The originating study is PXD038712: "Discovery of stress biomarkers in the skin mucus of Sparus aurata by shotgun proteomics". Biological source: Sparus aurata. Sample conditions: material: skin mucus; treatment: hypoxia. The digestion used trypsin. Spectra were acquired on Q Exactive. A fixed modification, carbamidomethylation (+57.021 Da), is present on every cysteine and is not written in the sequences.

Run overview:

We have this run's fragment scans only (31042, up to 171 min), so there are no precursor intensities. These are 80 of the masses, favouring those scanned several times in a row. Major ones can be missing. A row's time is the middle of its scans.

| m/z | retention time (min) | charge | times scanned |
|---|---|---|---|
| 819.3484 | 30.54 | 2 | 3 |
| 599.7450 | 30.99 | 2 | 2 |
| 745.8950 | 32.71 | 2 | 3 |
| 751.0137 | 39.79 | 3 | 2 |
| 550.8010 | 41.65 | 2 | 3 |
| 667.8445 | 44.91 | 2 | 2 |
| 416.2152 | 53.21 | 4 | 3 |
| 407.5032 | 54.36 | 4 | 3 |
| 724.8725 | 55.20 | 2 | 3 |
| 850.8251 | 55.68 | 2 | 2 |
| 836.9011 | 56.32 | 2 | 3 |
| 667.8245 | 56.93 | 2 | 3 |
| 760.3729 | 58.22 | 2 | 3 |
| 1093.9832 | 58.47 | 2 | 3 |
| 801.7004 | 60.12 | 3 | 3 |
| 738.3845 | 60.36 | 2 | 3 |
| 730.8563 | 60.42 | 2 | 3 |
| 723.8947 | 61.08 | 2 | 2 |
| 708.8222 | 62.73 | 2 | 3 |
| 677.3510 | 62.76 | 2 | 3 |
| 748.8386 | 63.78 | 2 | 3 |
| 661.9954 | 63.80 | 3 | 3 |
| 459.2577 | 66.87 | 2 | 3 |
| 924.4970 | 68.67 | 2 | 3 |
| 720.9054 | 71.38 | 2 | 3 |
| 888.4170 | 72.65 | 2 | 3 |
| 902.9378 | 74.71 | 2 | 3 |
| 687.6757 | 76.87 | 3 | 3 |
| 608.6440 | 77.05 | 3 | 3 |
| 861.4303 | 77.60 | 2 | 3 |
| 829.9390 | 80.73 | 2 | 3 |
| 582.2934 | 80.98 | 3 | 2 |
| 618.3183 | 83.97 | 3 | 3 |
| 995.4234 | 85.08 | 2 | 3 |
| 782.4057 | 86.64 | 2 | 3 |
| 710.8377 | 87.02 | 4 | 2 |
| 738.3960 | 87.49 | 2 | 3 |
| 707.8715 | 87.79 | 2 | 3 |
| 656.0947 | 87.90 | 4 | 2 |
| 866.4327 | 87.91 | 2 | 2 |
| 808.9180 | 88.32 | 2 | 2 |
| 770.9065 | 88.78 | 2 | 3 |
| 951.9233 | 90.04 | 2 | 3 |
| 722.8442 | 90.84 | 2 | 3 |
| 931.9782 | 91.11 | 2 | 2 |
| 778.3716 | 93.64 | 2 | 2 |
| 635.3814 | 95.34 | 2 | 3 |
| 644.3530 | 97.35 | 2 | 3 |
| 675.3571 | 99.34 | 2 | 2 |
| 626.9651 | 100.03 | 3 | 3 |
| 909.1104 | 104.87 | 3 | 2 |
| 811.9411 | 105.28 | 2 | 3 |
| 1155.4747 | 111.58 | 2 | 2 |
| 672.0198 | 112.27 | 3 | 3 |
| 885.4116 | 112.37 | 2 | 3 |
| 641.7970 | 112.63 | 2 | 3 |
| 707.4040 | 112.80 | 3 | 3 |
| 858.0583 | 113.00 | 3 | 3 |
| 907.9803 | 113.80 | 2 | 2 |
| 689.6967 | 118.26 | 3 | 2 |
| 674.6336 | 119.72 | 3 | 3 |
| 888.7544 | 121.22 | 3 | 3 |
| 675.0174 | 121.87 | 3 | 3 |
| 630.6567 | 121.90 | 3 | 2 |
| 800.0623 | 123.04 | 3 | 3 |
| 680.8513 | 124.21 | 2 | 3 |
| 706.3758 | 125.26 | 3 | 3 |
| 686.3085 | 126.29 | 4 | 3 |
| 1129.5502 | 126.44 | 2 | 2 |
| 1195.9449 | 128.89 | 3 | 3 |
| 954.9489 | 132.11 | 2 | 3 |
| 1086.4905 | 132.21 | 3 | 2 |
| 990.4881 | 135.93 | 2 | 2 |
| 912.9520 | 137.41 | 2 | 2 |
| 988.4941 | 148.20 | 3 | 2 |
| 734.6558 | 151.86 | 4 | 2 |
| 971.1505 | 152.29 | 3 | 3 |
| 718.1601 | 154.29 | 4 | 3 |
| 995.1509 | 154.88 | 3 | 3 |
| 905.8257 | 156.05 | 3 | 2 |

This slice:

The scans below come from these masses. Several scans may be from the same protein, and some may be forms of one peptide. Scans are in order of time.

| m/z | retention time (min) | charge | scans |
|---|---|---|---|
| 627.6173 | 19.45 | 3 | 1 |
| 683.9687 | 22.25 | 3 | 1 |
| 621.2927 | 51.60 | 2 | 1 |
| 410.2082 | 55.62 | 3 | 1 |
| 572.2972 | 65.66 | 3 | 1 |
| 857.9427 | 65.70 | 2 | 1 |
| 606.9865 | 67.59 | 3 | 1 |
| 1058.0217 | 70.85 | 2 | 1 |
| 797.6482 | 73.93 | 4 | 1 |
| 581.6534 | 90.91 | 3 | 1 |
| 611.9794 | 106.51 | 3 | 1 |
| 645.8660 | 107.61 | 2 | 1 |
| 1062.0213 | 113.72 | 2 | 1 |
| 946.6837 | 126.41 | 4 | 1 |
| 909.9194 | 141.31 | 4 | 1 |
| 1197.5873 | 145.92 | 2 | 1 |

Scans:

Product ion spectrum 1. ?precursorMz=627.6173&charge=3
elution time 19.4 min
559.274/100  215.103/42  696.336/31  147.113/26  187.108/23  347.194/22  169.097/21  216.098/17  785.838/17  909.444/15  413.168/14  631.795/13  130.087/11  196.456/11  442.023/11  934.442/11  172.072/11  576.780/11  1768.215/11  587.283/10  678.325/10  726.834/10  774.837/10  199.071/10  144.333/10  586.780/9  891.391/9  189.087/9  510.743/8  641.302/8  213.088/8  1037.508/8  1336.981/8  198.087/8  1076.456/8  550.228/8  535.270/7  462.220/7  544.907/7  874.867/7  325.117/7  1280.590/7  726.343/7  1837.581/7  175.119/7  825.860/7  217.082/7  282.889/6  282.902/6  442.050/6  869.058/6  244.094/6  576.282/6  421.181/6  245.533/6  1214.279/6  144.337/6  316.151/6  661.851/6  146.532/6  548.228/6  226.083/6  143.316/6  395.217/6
Rank 1: VDTNGNENQNVHPDAEK (prob. 99%)
Interpreted peaks: y1-NH3 130.087 | y1 147.113 | internal NG 172.072 | a2 187.108 | internal DT-CO 189.087 | internal TN-H2O 198.087 | internal DT-H2O 199.071 | internal PD 213.088 | b2 215.103 | internal TN 216.098 | internal DT 217.082 | internal NE-H2O 226.083 | internal NE 244.094 | b3 316.151 | y3 347.194 | b4-NH3 413.168 | internal HPDA 421.181 | y4 462.220 | y9-NH3^2+ 510.743 | y5 559.274 | y10^2+ 576.282 | y11-H2O^2+ 631.795 | y6-H2O 678.325 | y6 696.336 | y14-NH3^2+ 774.837 | y16^2+ 891.391 | y8 909.444 | y9 1037.508 | y11 1280.590

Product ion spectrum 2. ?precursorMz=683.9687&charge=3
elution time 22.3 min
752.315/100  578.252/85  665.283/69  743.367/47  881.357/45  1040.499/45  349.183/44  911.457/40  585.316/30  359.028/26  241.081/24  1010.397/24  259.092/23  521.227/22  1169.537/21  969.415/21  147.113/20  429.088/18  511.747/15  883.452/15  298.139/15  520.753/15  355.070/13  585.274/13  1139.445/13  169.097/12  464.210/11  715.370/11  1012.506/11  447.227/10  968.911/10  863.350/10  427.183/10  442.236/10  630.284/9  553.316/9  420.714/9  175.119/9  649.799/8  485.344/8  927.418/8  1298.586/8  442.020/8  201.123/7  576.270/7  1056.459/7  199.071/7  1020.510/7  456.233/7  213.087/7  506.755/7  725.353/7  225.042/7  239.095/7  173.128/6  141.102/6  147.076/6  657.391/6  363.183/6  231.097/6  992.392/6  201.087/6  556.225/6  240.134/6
Rank 1: LGTGREEPAEEESSGGDSSR (prob. 99%)
Interpreted peaks: internal PA-CO 141.102 | internal PA 169.097 | y1 175.119 | internal AE 201.087 | internal EE-CO 231.097 | internal EE-H2O 241.081 | internal EE 259.092 | internal EPA 298.139 | y3 349.183 | b7-H2O^2+ 363.183 | b8^2+ 420.714 | internal EEPA 427.183 | b9-H2O^2+ 447.227 | b9^2+ 456.233 | y4 464.210 | b10-H2O^2+ 511.747 | b10^2+ 520.753 | y5 521.227 | internal PAEEE 556.225 | b11-H2O^2+ 576.270 | y6 578.252 | b11^2+ 585.274 | b12^2+ 649.799 | y7 665.283 | a7 715.370 | b7-H2O 725.353 | b7 743.367 | y8 752.315 | y9-H2O 863.350 | y9 881.357 | b9 911.457 | y19^2+ 968.911 | y19^2+ isotope 969.415 | y10-H2O 992.392 | y10 1010.397 | a10 1012.506 | b10 1040.499 | y11 1139.445 | b11 1169.537 | b12 1298.586

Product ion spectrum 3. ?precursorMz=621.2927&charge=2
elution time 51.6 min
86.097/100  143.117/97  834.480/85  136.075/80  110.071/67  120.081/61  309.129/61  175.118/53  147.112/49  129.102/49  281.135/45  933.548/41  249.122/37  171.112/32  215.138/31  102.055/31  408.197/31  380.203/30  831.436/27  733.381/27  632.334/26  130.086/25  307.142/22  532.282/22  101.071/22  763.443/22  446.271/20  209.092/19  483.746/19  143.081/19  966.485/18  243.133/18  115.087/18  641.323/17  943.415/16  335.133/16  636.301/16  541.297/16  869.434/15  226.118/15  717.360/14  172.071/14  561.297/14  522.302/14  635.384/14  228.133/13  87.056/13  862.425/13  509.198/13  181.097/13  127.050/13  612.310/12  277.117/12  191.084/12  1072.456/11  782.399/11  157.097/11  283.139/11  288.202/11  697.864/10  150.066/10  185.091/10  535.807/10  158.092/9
Rank 1: (-17.03)-QPGNETADSALR (prob. 99%)
Interpreted peaks: immonium L/I 86.097 | immonium N 87.056 | immonium Q 101.071 | immonium E 102.055 | y1-NH3 158.092 | y1 175.118 | a2 181.097 | b2 209.092 | y2 288.202 | y4 446.271 | b5 509.198 | y5 561.297 | y6 632.334 | y7 733.381 | y8 862.425
Likely also present: GGGHVAQIYAIR, 2+, precursor 621.34. Ions: b3 172.071 | b4 309.129 | b5 408.197 | y4 522.302 | y5 635.384 | y6 763.443 | y7 834.480 | y8 933.548

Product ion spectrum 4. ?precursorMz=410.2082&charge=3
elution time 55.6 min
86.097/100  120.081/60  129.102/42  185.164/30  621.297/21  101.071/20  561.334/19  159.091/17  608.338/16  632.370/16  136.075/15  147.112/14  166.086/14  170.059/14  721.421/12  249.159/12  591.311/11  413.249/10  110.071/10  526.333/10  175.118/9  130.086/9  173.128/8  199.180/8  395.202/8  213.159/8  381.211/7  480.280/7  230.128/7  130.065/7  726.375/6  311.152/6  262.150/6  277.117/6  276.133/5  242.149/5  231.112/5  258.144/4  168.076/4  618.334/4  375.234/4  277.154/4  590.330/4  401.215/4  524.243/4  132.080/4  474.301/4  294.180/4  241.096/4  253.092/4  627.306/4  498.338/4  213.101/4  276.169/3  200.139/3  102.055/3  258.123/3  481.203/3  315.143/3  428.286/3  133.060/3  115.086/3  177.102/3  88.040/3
Rank 1: QGFFKPEYGR (prob. 90%)
Interpreted peaks: a1 101.071 | immonium E 102.055 | immonium F 120.081 | immonium Y 136.075 | b2-H2O 168.076 | y1 175.118 | y5^2+ 311.152 | b3-H2O 315.143 | y3 395.202 | y4 524.243 | y5 621.297

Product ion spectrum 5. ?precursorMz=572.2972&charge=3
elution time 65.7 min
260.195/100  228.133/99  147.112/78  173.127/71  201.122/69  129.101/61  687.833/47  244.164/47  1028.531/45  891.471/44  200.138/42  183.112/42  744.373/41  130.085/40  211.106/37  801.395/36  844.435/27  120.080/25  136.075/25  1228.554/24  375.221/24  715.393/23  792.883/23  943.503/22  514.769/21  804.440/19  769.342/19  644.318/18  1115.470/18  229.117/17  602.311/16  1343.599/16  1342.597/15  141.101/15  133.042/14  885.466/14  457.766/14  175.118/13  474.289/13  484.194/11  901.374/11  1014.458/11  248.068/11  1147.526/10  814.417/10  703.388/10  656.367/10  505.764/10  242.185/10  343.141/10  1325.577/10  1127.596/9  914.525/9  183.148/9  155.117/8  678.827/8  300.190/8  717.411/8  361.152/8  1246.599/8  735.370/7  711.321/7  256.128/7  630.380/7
Rank 1: INLSCVHSSSGVVDIK (prob. 99%)
Interpreted peaks: y1-H2O 129.101 | y1-NH3 130.085 | immonium C(cam) 133.042 | y1 147.112 | internal LS-CO 173.127 | internal LS-H2O 183.112 | a2 200.138 | internal LS 201.122 | b2-NH3 211.106 | b2 228.133 | internal DI 229.117 | y2-H2O 242.185 | internal SC 248.068 | y2 260.195 | internal LSC-H2O 343.141 | internal LSC 361.152 | y3 375.221 | y4 474.289 | internal SCVH 484.194 | y10-H2O^2+ 505.764 | y10^2+ 514.769 | y6 630.380 | y12^2+ 644.318 | y13-H2O^2+ 678.827 | y13^2+ 687.833 | y7 717.411 | y14-H2O^2+ 735.370 | y14^2+ 744.373 | y15-NH3^2+ 792.883 | y15^2+ 801.395 | y8 804.440 | y9 891.471 | y10 1028.531 | y11 1127.596

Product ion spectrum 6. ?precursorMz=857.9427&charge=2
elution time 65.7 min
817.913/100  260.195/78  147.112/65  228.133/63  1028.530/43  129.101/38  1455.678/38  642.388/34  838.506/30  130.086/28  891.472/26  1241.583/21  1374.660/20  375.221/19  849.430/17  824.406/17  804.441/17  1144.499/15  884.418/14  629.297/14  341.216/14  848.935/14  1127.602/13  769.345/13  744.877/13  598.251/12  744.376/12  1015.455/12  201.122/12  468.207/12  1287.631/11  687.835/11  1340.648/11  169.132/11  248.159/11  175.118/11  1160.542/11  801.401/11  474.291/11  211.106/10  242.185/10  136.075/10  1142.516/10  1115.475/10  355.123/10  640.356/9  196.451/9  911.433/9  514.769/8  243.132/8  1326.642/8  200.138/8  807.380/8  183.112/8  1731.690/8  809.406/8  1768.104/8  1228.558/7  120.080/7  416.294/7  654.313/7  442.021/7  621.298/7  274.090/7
The same neutral mass as scan 5, in a different charge state and at about the same time. Recurring here: that scan's y8, y9, y10, y10^2+, y11, y13^2+, y14^2+ and y15^2+.
Rank 1: INLSCVHSSSGVVDIK (prob. 99%)
Interpreted peaks: y1-H2O 129.101 | y1-NH3 130.086 | y1 147.112 | internal LS-H2O 183.112 | a2 200.138 | internal LS 201.122 | b2-NH3 211.106 | b2 228.133 | y2-H2O 242.185 | y2 260.195 | b3 341.216 | y3 375.221 | y4 474.291 | y10^2+ 514.769 | b12^2+ 621.298 | y13^2+ 687.835 | y14^2+ 744.376 | y14^2+ isotope 744.877 | y15^2+ 801.401 | y8 804.441 | b7-NH3 807.380 | b7 824.406 | prec-H2O^2+ 848.935 | prec-NH3^2+ 849.430 | y9 891.472 | b8 911.433 | y10 1028.530 | y11 1127.602 | b11 1142.516 | b12 1241.583 | y12 1287.631 | b13 1340.648 | y13 1374.660 | b14 1455.678

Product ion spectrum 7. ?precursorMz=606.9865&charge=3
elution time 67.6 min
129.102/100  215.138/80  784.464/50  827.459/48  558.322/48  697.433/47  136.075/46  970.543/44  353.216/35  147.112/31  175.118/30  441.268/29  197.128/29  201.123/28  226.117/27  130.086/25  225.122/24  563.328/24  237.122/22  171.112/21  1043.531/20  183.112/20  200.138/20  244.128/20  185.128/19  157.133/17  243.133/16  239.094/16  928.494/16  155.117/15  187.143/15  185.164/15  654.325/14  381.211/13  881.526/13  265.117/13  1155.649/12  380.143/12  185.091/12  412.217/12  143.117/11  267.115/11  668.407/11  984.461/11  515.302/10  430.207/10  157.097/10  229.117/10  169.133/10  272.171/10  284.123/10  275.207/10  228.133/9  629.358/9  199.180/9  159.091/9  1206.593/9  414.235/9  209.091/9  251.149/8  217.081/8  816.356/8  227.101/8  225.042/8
Rank 1: ELGVITYDTPTAPGEKK (prob. 99%)
Interpreted peaks: y1-H2O 129.102 | y1-NH3 130.086 | immonium Y 136.075 | y1 147.112 | a2 215.138 | b2-H2O 225.122 | internal APG 226.117 | b2 243.133 | y2 275.207 | internal PGE 284.123 | internal TYD 380.143 | b4-H2O 381.211 | internal PGEK 412.217 | y8^2+ 414.235 | y5 558.322 | y6 629.358 | y12^2+ 654.325 | y8 827.459 | y10 1043.531 | y11 1206.593

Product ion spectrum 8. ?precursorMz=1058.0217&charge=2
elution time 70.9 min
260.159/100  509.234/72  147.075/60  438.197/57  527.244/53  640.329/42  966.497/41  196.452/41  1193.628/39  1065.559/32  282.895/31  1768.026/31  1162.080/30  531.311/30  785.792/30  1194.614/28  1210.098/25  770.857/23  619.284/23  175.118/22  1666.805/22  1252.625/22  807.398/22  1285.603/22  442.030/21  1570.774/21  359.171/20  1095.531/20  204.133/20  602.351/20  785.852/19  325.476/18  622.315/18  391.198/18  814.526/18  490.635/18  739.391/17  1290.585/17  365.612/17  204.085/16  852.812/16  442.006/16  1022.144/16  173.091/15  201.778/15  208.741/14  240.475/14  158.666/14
Rank 1: not identified

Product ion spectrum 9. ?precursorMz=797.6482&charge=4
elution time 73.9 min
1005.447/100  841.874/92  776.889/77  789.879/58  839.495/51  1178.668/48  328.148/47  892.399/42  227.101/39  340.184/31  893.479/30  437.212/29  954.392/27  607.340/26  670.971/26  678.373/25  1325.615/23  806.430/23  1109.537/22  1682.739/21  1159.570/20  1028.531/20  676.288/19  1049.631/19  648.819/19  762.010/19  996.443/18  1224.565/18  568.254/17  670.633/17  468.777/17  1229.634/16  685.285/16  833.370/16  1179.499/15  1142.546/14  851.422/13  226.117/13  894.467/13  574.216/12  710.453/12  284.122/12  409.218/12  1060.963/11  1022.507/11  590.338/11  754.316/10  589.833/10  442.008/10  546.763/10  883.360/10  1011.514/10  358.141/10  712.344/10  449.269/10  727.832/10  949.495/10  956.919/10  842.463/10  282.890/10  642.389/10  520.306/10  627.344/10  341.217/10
Rank 1: VLQQKLEPLEPETPMETDSESGAASASSKK (prob. 99%)
Interpreted peaks: internal EP 227.101 | internal PET 328.148 | internal LEP 340.184 | b3 341.217 | internal PME 358.141 | y4 449.269 | b8^2+ 468.777 | y5 520.306 | y12-NH3^2+ 546.763 | internal PMETD 574.216 | b10^2+ 589.833 | b10^2+ isotope 590.338 | y6 607.340 | y20^3+ 670.633 | y20^3+ isotope 670.971 | y7 678.373 | internal PETPME 685.285 | b6 710.453 | y15^2+ 727.832 | y9 806.430 | y17-NH3^2+ 833.370 | b7 839.495 | y17^2+ 841.874 | y18^2+ 892.399 | y19^2+ 956.919 | y20-H2O^2+ 996.443 | y20^2+ 1005.447 | y11 1022.507 | b9 1049.631 | y21-H2O^2+ 1060.963 | y12 1109.537 | b10 1178.668 | y13 1224.565 | y14 1325.615 | y17 1682.739

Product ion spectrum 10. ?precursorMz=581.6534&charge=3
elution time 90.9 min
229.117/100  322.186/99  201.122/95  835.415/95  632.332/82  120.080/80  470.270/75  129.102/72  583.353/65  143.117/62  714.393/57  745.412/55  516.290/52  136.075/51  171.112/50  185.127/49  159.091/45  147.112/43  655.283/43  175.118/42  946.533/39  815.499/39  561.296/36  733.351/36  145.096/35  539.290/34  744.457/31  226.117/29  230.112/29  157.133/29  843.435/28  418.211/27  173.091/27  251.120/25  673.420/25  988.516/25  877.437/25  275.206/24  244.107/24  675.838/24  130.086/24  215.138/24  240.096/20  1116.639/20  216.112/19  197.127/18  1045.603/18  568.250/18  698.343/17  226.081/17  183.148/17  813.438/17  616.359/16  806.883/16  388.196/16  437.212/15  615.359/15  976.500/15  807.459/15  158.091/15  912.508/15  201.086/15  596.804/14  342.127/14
Rank 1: VAEQQAAVMAAGLLDKK (prob. 99%)
Interpreted peaks: y1-H2O 129.102 | y1-NH3 130.086 | a2 143.117 | y1 147.112 | b2 171.112 | y2 275.206 | y6 673.420 | b7 698.343 | y7 744.457 | y16-H2O^2+ 813.438 | y8 815.499 | y9 946.533 | y10 1045.603 | y11 1116.639
Likely also present: VRVDIMENQSMDFR, 3+, precursor 580.61. Ions: y1 175.118 | y2 322.186 | y3 437.212 | b4 470.270 | y4 568.250 | b5 583.353 | y5 655.283 | b6 714.393 | b7 843.435

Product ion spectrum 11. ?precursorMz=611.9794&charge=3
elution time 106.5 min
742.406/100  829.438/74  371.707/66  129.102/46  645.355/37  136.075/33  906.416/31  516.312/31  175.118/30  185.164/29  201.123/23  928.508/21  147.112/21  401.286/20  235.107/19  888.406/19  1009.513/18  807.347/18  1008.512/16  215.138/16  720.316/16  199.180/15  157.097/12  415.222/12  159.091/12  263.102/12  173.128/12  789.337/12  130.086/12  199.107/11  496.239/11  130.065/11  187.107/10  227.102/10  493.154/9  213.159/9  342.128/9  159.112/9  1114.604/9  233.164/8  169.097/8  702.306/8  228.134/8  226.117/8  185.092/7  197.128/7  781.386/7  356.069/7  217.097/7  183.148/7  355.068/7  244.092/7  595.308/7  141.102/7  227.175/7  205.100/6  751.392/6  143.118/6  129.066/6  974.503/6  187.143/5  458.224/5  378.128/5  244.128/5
Rank 1: FDDDKVSVVSPEDILR (prob. 99%)
Interpreted peaks: internal SP-CO 157.097 | internal VS-CO 159.112 | internal VS-H2O 169.097 | y1 175.118 | internal SP 185.092 | internal VS 187.107 | internal PE-CO 199.107 | internal IL-CO 199.180 | internal PE 227.102 | internal IL 227.175 | a2 235.107 | internal DK 244.128 | b2 263.102 | internal PED 342.128 | y6^2+ 371.707 | b3 378.128 | y3 401.286 | y7^2+ 415.222 | internal DDKV 458.224 | b4 493.154 | y4 516.312 | y5 645.355 | b6-H2O 702.306 | b6 720.316 | y6 742.406 | b7-H2O 789.337 | b7 807.347 | y7 829.438 | b8-H2O 888.406 | b8 906.416 | y8 928.508 | y10 1114.604

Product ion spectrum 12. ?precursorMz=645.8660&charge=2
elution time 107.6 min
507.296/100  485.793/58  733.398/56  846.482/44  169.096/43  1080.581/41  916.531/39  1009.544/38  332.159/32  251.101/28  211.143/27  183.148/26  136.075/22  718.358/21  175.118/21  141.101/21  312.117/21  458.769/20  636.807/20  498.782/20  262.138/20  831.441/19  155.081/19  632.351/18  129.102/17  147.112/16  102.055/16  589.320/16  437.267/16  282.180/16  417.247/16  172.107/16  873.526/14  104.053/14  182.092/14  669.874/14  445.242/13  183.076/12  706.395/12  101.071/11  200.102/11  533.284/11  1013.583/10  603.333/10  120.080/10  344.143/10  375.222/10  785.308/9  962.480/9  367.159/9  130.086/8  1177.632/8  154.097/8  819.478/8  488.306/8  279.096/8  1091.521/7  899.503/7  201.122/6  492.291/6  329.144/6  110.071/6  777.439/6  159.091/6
Rank 1: LPAYLTVQMVR (prob. 99%)
Interpreted peaks: immonium Q 101.071 | immonium M 104.053 | immonium Y 136.075 | y1 175.118 | a2 183.148 | b2 211.143 | b3 282.180 | internal PAY 332.159 | a4 417.247 | b4 445.242 | y4 533.284 | y10^2+ 589.320 | y5 632.351 | y6 733.398 | y7 846.482 | y8 1009.544 | y9 1080.581 | y10 1177.632

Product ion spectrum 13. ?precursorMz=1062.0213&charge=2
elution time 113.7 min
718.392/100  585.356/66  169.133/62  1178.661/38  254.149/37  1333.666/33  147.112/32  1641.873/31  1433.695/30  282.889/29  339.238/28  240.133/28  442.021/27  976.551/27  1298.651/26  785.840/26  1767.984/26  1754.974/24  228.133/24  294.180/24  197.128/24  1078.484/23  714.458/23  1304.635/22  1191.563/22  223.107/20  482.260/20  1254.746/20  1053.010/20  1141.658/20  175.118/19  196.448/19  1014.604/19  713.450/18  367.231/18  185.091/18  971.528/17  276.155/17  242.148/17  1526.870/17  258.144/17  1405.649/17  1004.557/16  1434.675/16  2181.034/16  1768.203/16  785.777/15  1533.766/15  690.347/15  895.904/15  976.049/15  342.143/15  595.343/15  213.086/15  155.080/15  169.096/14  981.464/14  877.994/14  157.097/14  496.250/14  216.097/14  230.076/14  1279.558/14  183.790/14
Rank 1: EKFDAVELNTEEPPMVFK (prob. 90%)
Interpreted peaks: y1 147.112 | b2-H2O 240.133 | b2 258.144 | y2 294.180 | b6 690.347 | y6 718.392 | prec-H2O^2+ 1053.010 | y10 1191.563 | y11 1304.635 | b12 1405.649 | y12 1433.695
Likely also present: IGPVLDSNALQAEVKPVLEK, 2+, precursor 1060.60. Ions: y2 276.155 | b4 367.231 | y5 585.356 | b6 595.343 | y6 713.450

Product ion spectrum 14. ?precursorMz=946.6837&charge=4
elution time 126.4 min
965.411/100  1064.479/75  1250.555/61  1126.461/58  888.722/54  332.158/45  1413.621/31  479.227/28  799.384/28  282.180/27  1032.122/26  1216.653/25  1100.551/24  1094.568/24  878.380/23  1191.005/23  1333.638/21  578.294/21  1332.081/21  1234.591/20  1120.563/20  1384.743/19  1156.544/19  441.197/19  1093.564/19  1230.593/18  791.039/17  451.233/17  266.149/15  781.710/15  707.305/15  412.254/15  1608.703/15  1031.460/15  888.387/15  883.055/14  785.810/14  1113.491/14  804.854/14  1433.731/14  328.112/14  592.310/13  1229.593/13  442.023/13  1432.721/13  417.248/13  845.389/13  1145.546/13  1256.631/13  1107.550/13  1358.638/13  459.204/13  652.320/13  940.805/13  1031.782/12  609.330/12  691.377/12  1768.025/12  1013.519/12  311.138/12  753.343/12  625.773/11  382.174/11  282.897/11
Rank 1: IPAYFVTVNDPSVKPGEDMDGHYWVSGSTEEEAR isolated at M+1 (prob. 65%) or IPAYFVTVN(+0.98)DPSVKPGEDMDGHYWVSGSTEEEAR (prob. 20%) or other (prob. 15%)
Deamidation and a 13C precursor both add about 1 Da.
Interpreted peaks (top candidate): b3 282.180 | internal PAY 332.158 | internal AYF 382.174 | internal PSVK 412.254 | internal PAYF 479.227 | internal PAYFV 578.294 | b5 592.310 | b6 691.377 | y8 878.380 | y24^3+ 888.387 | y24^3+ isotope 888.722 | y9 965.411 | y10 1064.479 | y30^3+ 1113.491 | b10 1120.563 | y20^2+ 1126.461 | y11 1250.555 | y24^2+ 1332.081 | y12 1413.621

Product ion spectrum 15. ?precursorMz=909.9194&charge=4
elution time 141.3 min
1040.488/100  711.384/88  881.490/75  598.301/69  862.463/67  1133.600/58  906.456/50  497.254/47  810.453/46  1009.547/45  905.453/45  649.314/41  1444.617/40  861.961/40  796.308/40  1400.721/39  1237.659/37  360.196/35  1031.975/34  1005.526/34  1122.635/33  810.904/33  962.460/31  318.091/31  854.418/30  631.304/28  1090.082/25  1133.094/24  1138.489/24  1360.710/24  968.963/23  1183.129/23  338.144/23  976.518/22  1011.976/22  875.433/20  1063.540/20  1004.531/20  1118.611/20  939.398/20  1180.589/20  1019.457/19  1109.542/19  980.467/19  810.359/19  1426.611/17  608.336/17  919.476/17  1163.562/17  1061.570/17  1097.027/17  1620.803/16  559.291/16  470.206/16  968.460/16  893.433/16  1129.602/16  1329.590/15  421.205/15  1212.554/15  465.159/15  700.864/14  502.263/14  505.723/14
Rank 1: EVKYEPFSFSDDIGSNNSGYYDLQAVLTHQGR (prob. 90%)
Interpreted peaks: internal SDD 318.091 | y3 360.196 | internal KYE 421.205 | internal FSDD 465.159 | y4 497.254 | b4-H2O 502.263 | y5 598.301 | b5-H2O 631.304 | b5 649.314 | y12^2+ 700.864 | y6 711.384 | y7 810.453 | y14^2+ 810.904 | y15^2+ 854.418 | y8 881.490 | b7 893.433 | b8-H2O 962.460 | y17^2+ 968.460 | y17^2+ isotope 968.963 | b8 980.467 | y9 1009.547 | y18^2+ 1011.976 | y19-NH3^2+ 1031.975 | y19^2+ 1040.488 | y20^2+ 1097.027 | y10 1122.635 | y11 1237.659 | b11 1329.590 | y12 1400.721 | b12-H2O 1426.611 | b12 1444.617 | y14 1620.803
Likely also present: EHAMPMLEAQMVSGGIIDPVNSHRVPIDVAYQK, 4+, precursor 908.96. Ions: b3 338.144 | y5 608.336 | b7 810.359 | b8 939.398 | b10 1138.489

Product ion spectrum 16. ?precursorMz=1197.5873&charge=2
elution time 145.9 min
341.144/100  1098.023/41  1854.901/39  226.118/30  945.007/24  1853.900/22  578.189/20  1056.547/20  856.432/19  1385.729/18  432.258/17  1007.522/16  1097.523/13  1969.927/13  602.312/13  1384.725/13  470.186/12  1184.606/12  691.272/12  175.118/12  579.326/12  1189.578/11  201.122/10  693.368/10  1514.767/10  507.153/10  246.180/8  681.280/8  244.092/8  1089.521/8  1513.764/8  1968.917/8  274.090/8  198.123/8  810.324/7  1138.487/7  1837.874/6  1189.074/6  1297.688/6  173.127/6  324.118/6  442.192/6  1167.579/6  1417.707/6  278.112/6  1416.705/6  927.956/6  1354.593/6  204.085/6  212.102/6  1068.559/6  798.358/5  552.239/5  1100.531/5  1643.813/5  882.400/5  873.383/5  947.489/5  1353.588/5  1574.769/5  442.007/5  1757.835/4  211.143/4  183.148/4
Rank 1: VTPQDPNEESLQSIYNFWVK (prob. 99%)
Interpreted peaks: a2 173.127 | b2 201.122 | y2 246.180 | internal PQD 341.144 | y3 432.258 | internal TPQD 442.192 | internal PNEE 470.186 | internal PQDPN 552.239 | y4 579.326 | internal PQDPNE 681.280 | y5 693.368 | y6 856.432 | y8 1056.547 | y18^2+ 1097.523 | y9-NH3 1167.579 | y9 1184.606 | prec-NH3^2+ 1189.074 | prec-NH3^2+ isotope 1189.578 | y10 1297.688 | y11 1384.725 | y11 isotope 1385.729 | y12 1513.764 | y12 isotope 1514.767 | y15 1853.900 | y15 isotope 1854.901 | y16 1968.917 | y16 isotope 1969.927

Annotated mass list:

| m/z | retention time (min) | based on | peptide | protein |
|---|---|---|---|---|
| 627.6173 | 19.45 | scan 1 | VDTNGNENQNVHPDAEK | LYAR |
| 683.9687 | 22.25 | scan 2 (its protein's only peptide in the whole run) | LGTGREEPAEEESSGGDSSR | LATS1 (rests on one peptide) |
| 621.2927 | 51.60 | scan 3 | (-17.03)-QPGNETADSALR | VBP1 |
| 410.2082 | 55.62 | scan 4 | QGFFKPEYGR | VARS1 |
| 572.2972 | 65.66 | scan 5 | INLSCVHSSSGVVDIK | Ubiquitin-conjugating enzyme E2 variant 1 (A0A671TQ49) |
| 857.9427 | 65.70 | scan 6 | INLSCVHSSSGVVDIK | Ubiquitin-conjugating enzyme E2 variant 1 (A0A671TQ49) |
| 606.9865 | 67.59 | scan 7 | ELGVITYDTPTAPGEKK | VARS1 |
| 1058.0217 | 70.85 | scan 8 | not assigned | - |
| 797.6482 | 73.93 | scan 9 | VLQQKLEPLEPETPMETDSESGAASASSKK | USP14 |
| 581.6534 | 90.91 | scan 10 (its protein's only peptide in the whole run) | VAEQQAAVMAAGLLDKK | rbm42 (rests on one peptide) |
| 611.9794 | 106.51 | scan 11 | FDDDKVSVVSPEDILR | USP14 |
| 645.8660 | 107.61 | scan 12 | LPAYLTVQMVR | USP14 |
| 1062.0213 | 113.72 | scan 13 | EKFDAVELNTEEPPMVFK | USP14 |
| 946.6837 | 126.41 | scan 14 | IPAYFVTVNDPSVKPGEDMDGHYWVSGSTEEEAR isolated at M+1 (uncertain) | VARS1 |
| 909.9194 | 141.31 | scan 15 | EVKYEPFSFSDDIGSNNSGYYDLQAVLTHQGR | USP14 |
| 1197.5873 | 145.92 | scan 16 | VTPQDPNEESLQSIYNFWVK | nolc1 |

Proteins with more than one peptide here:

- Scans 4, 7 and 14: 3 peptides of Valine--tRNA ligase (VARS1, A0A671YKS2). These scans cover residues 283-299, 325-334 and 738-771 of its 1277 residues.
- Scans 9, 11, 12, 13 and 15: 5 peptides of Ubiquitin carboxyl-terminal hydrolase (USP14, A0A671Y160). These scans cover residues 13-30, 210-239, 319-329, 397-428 and 449-464 of its 491 residues.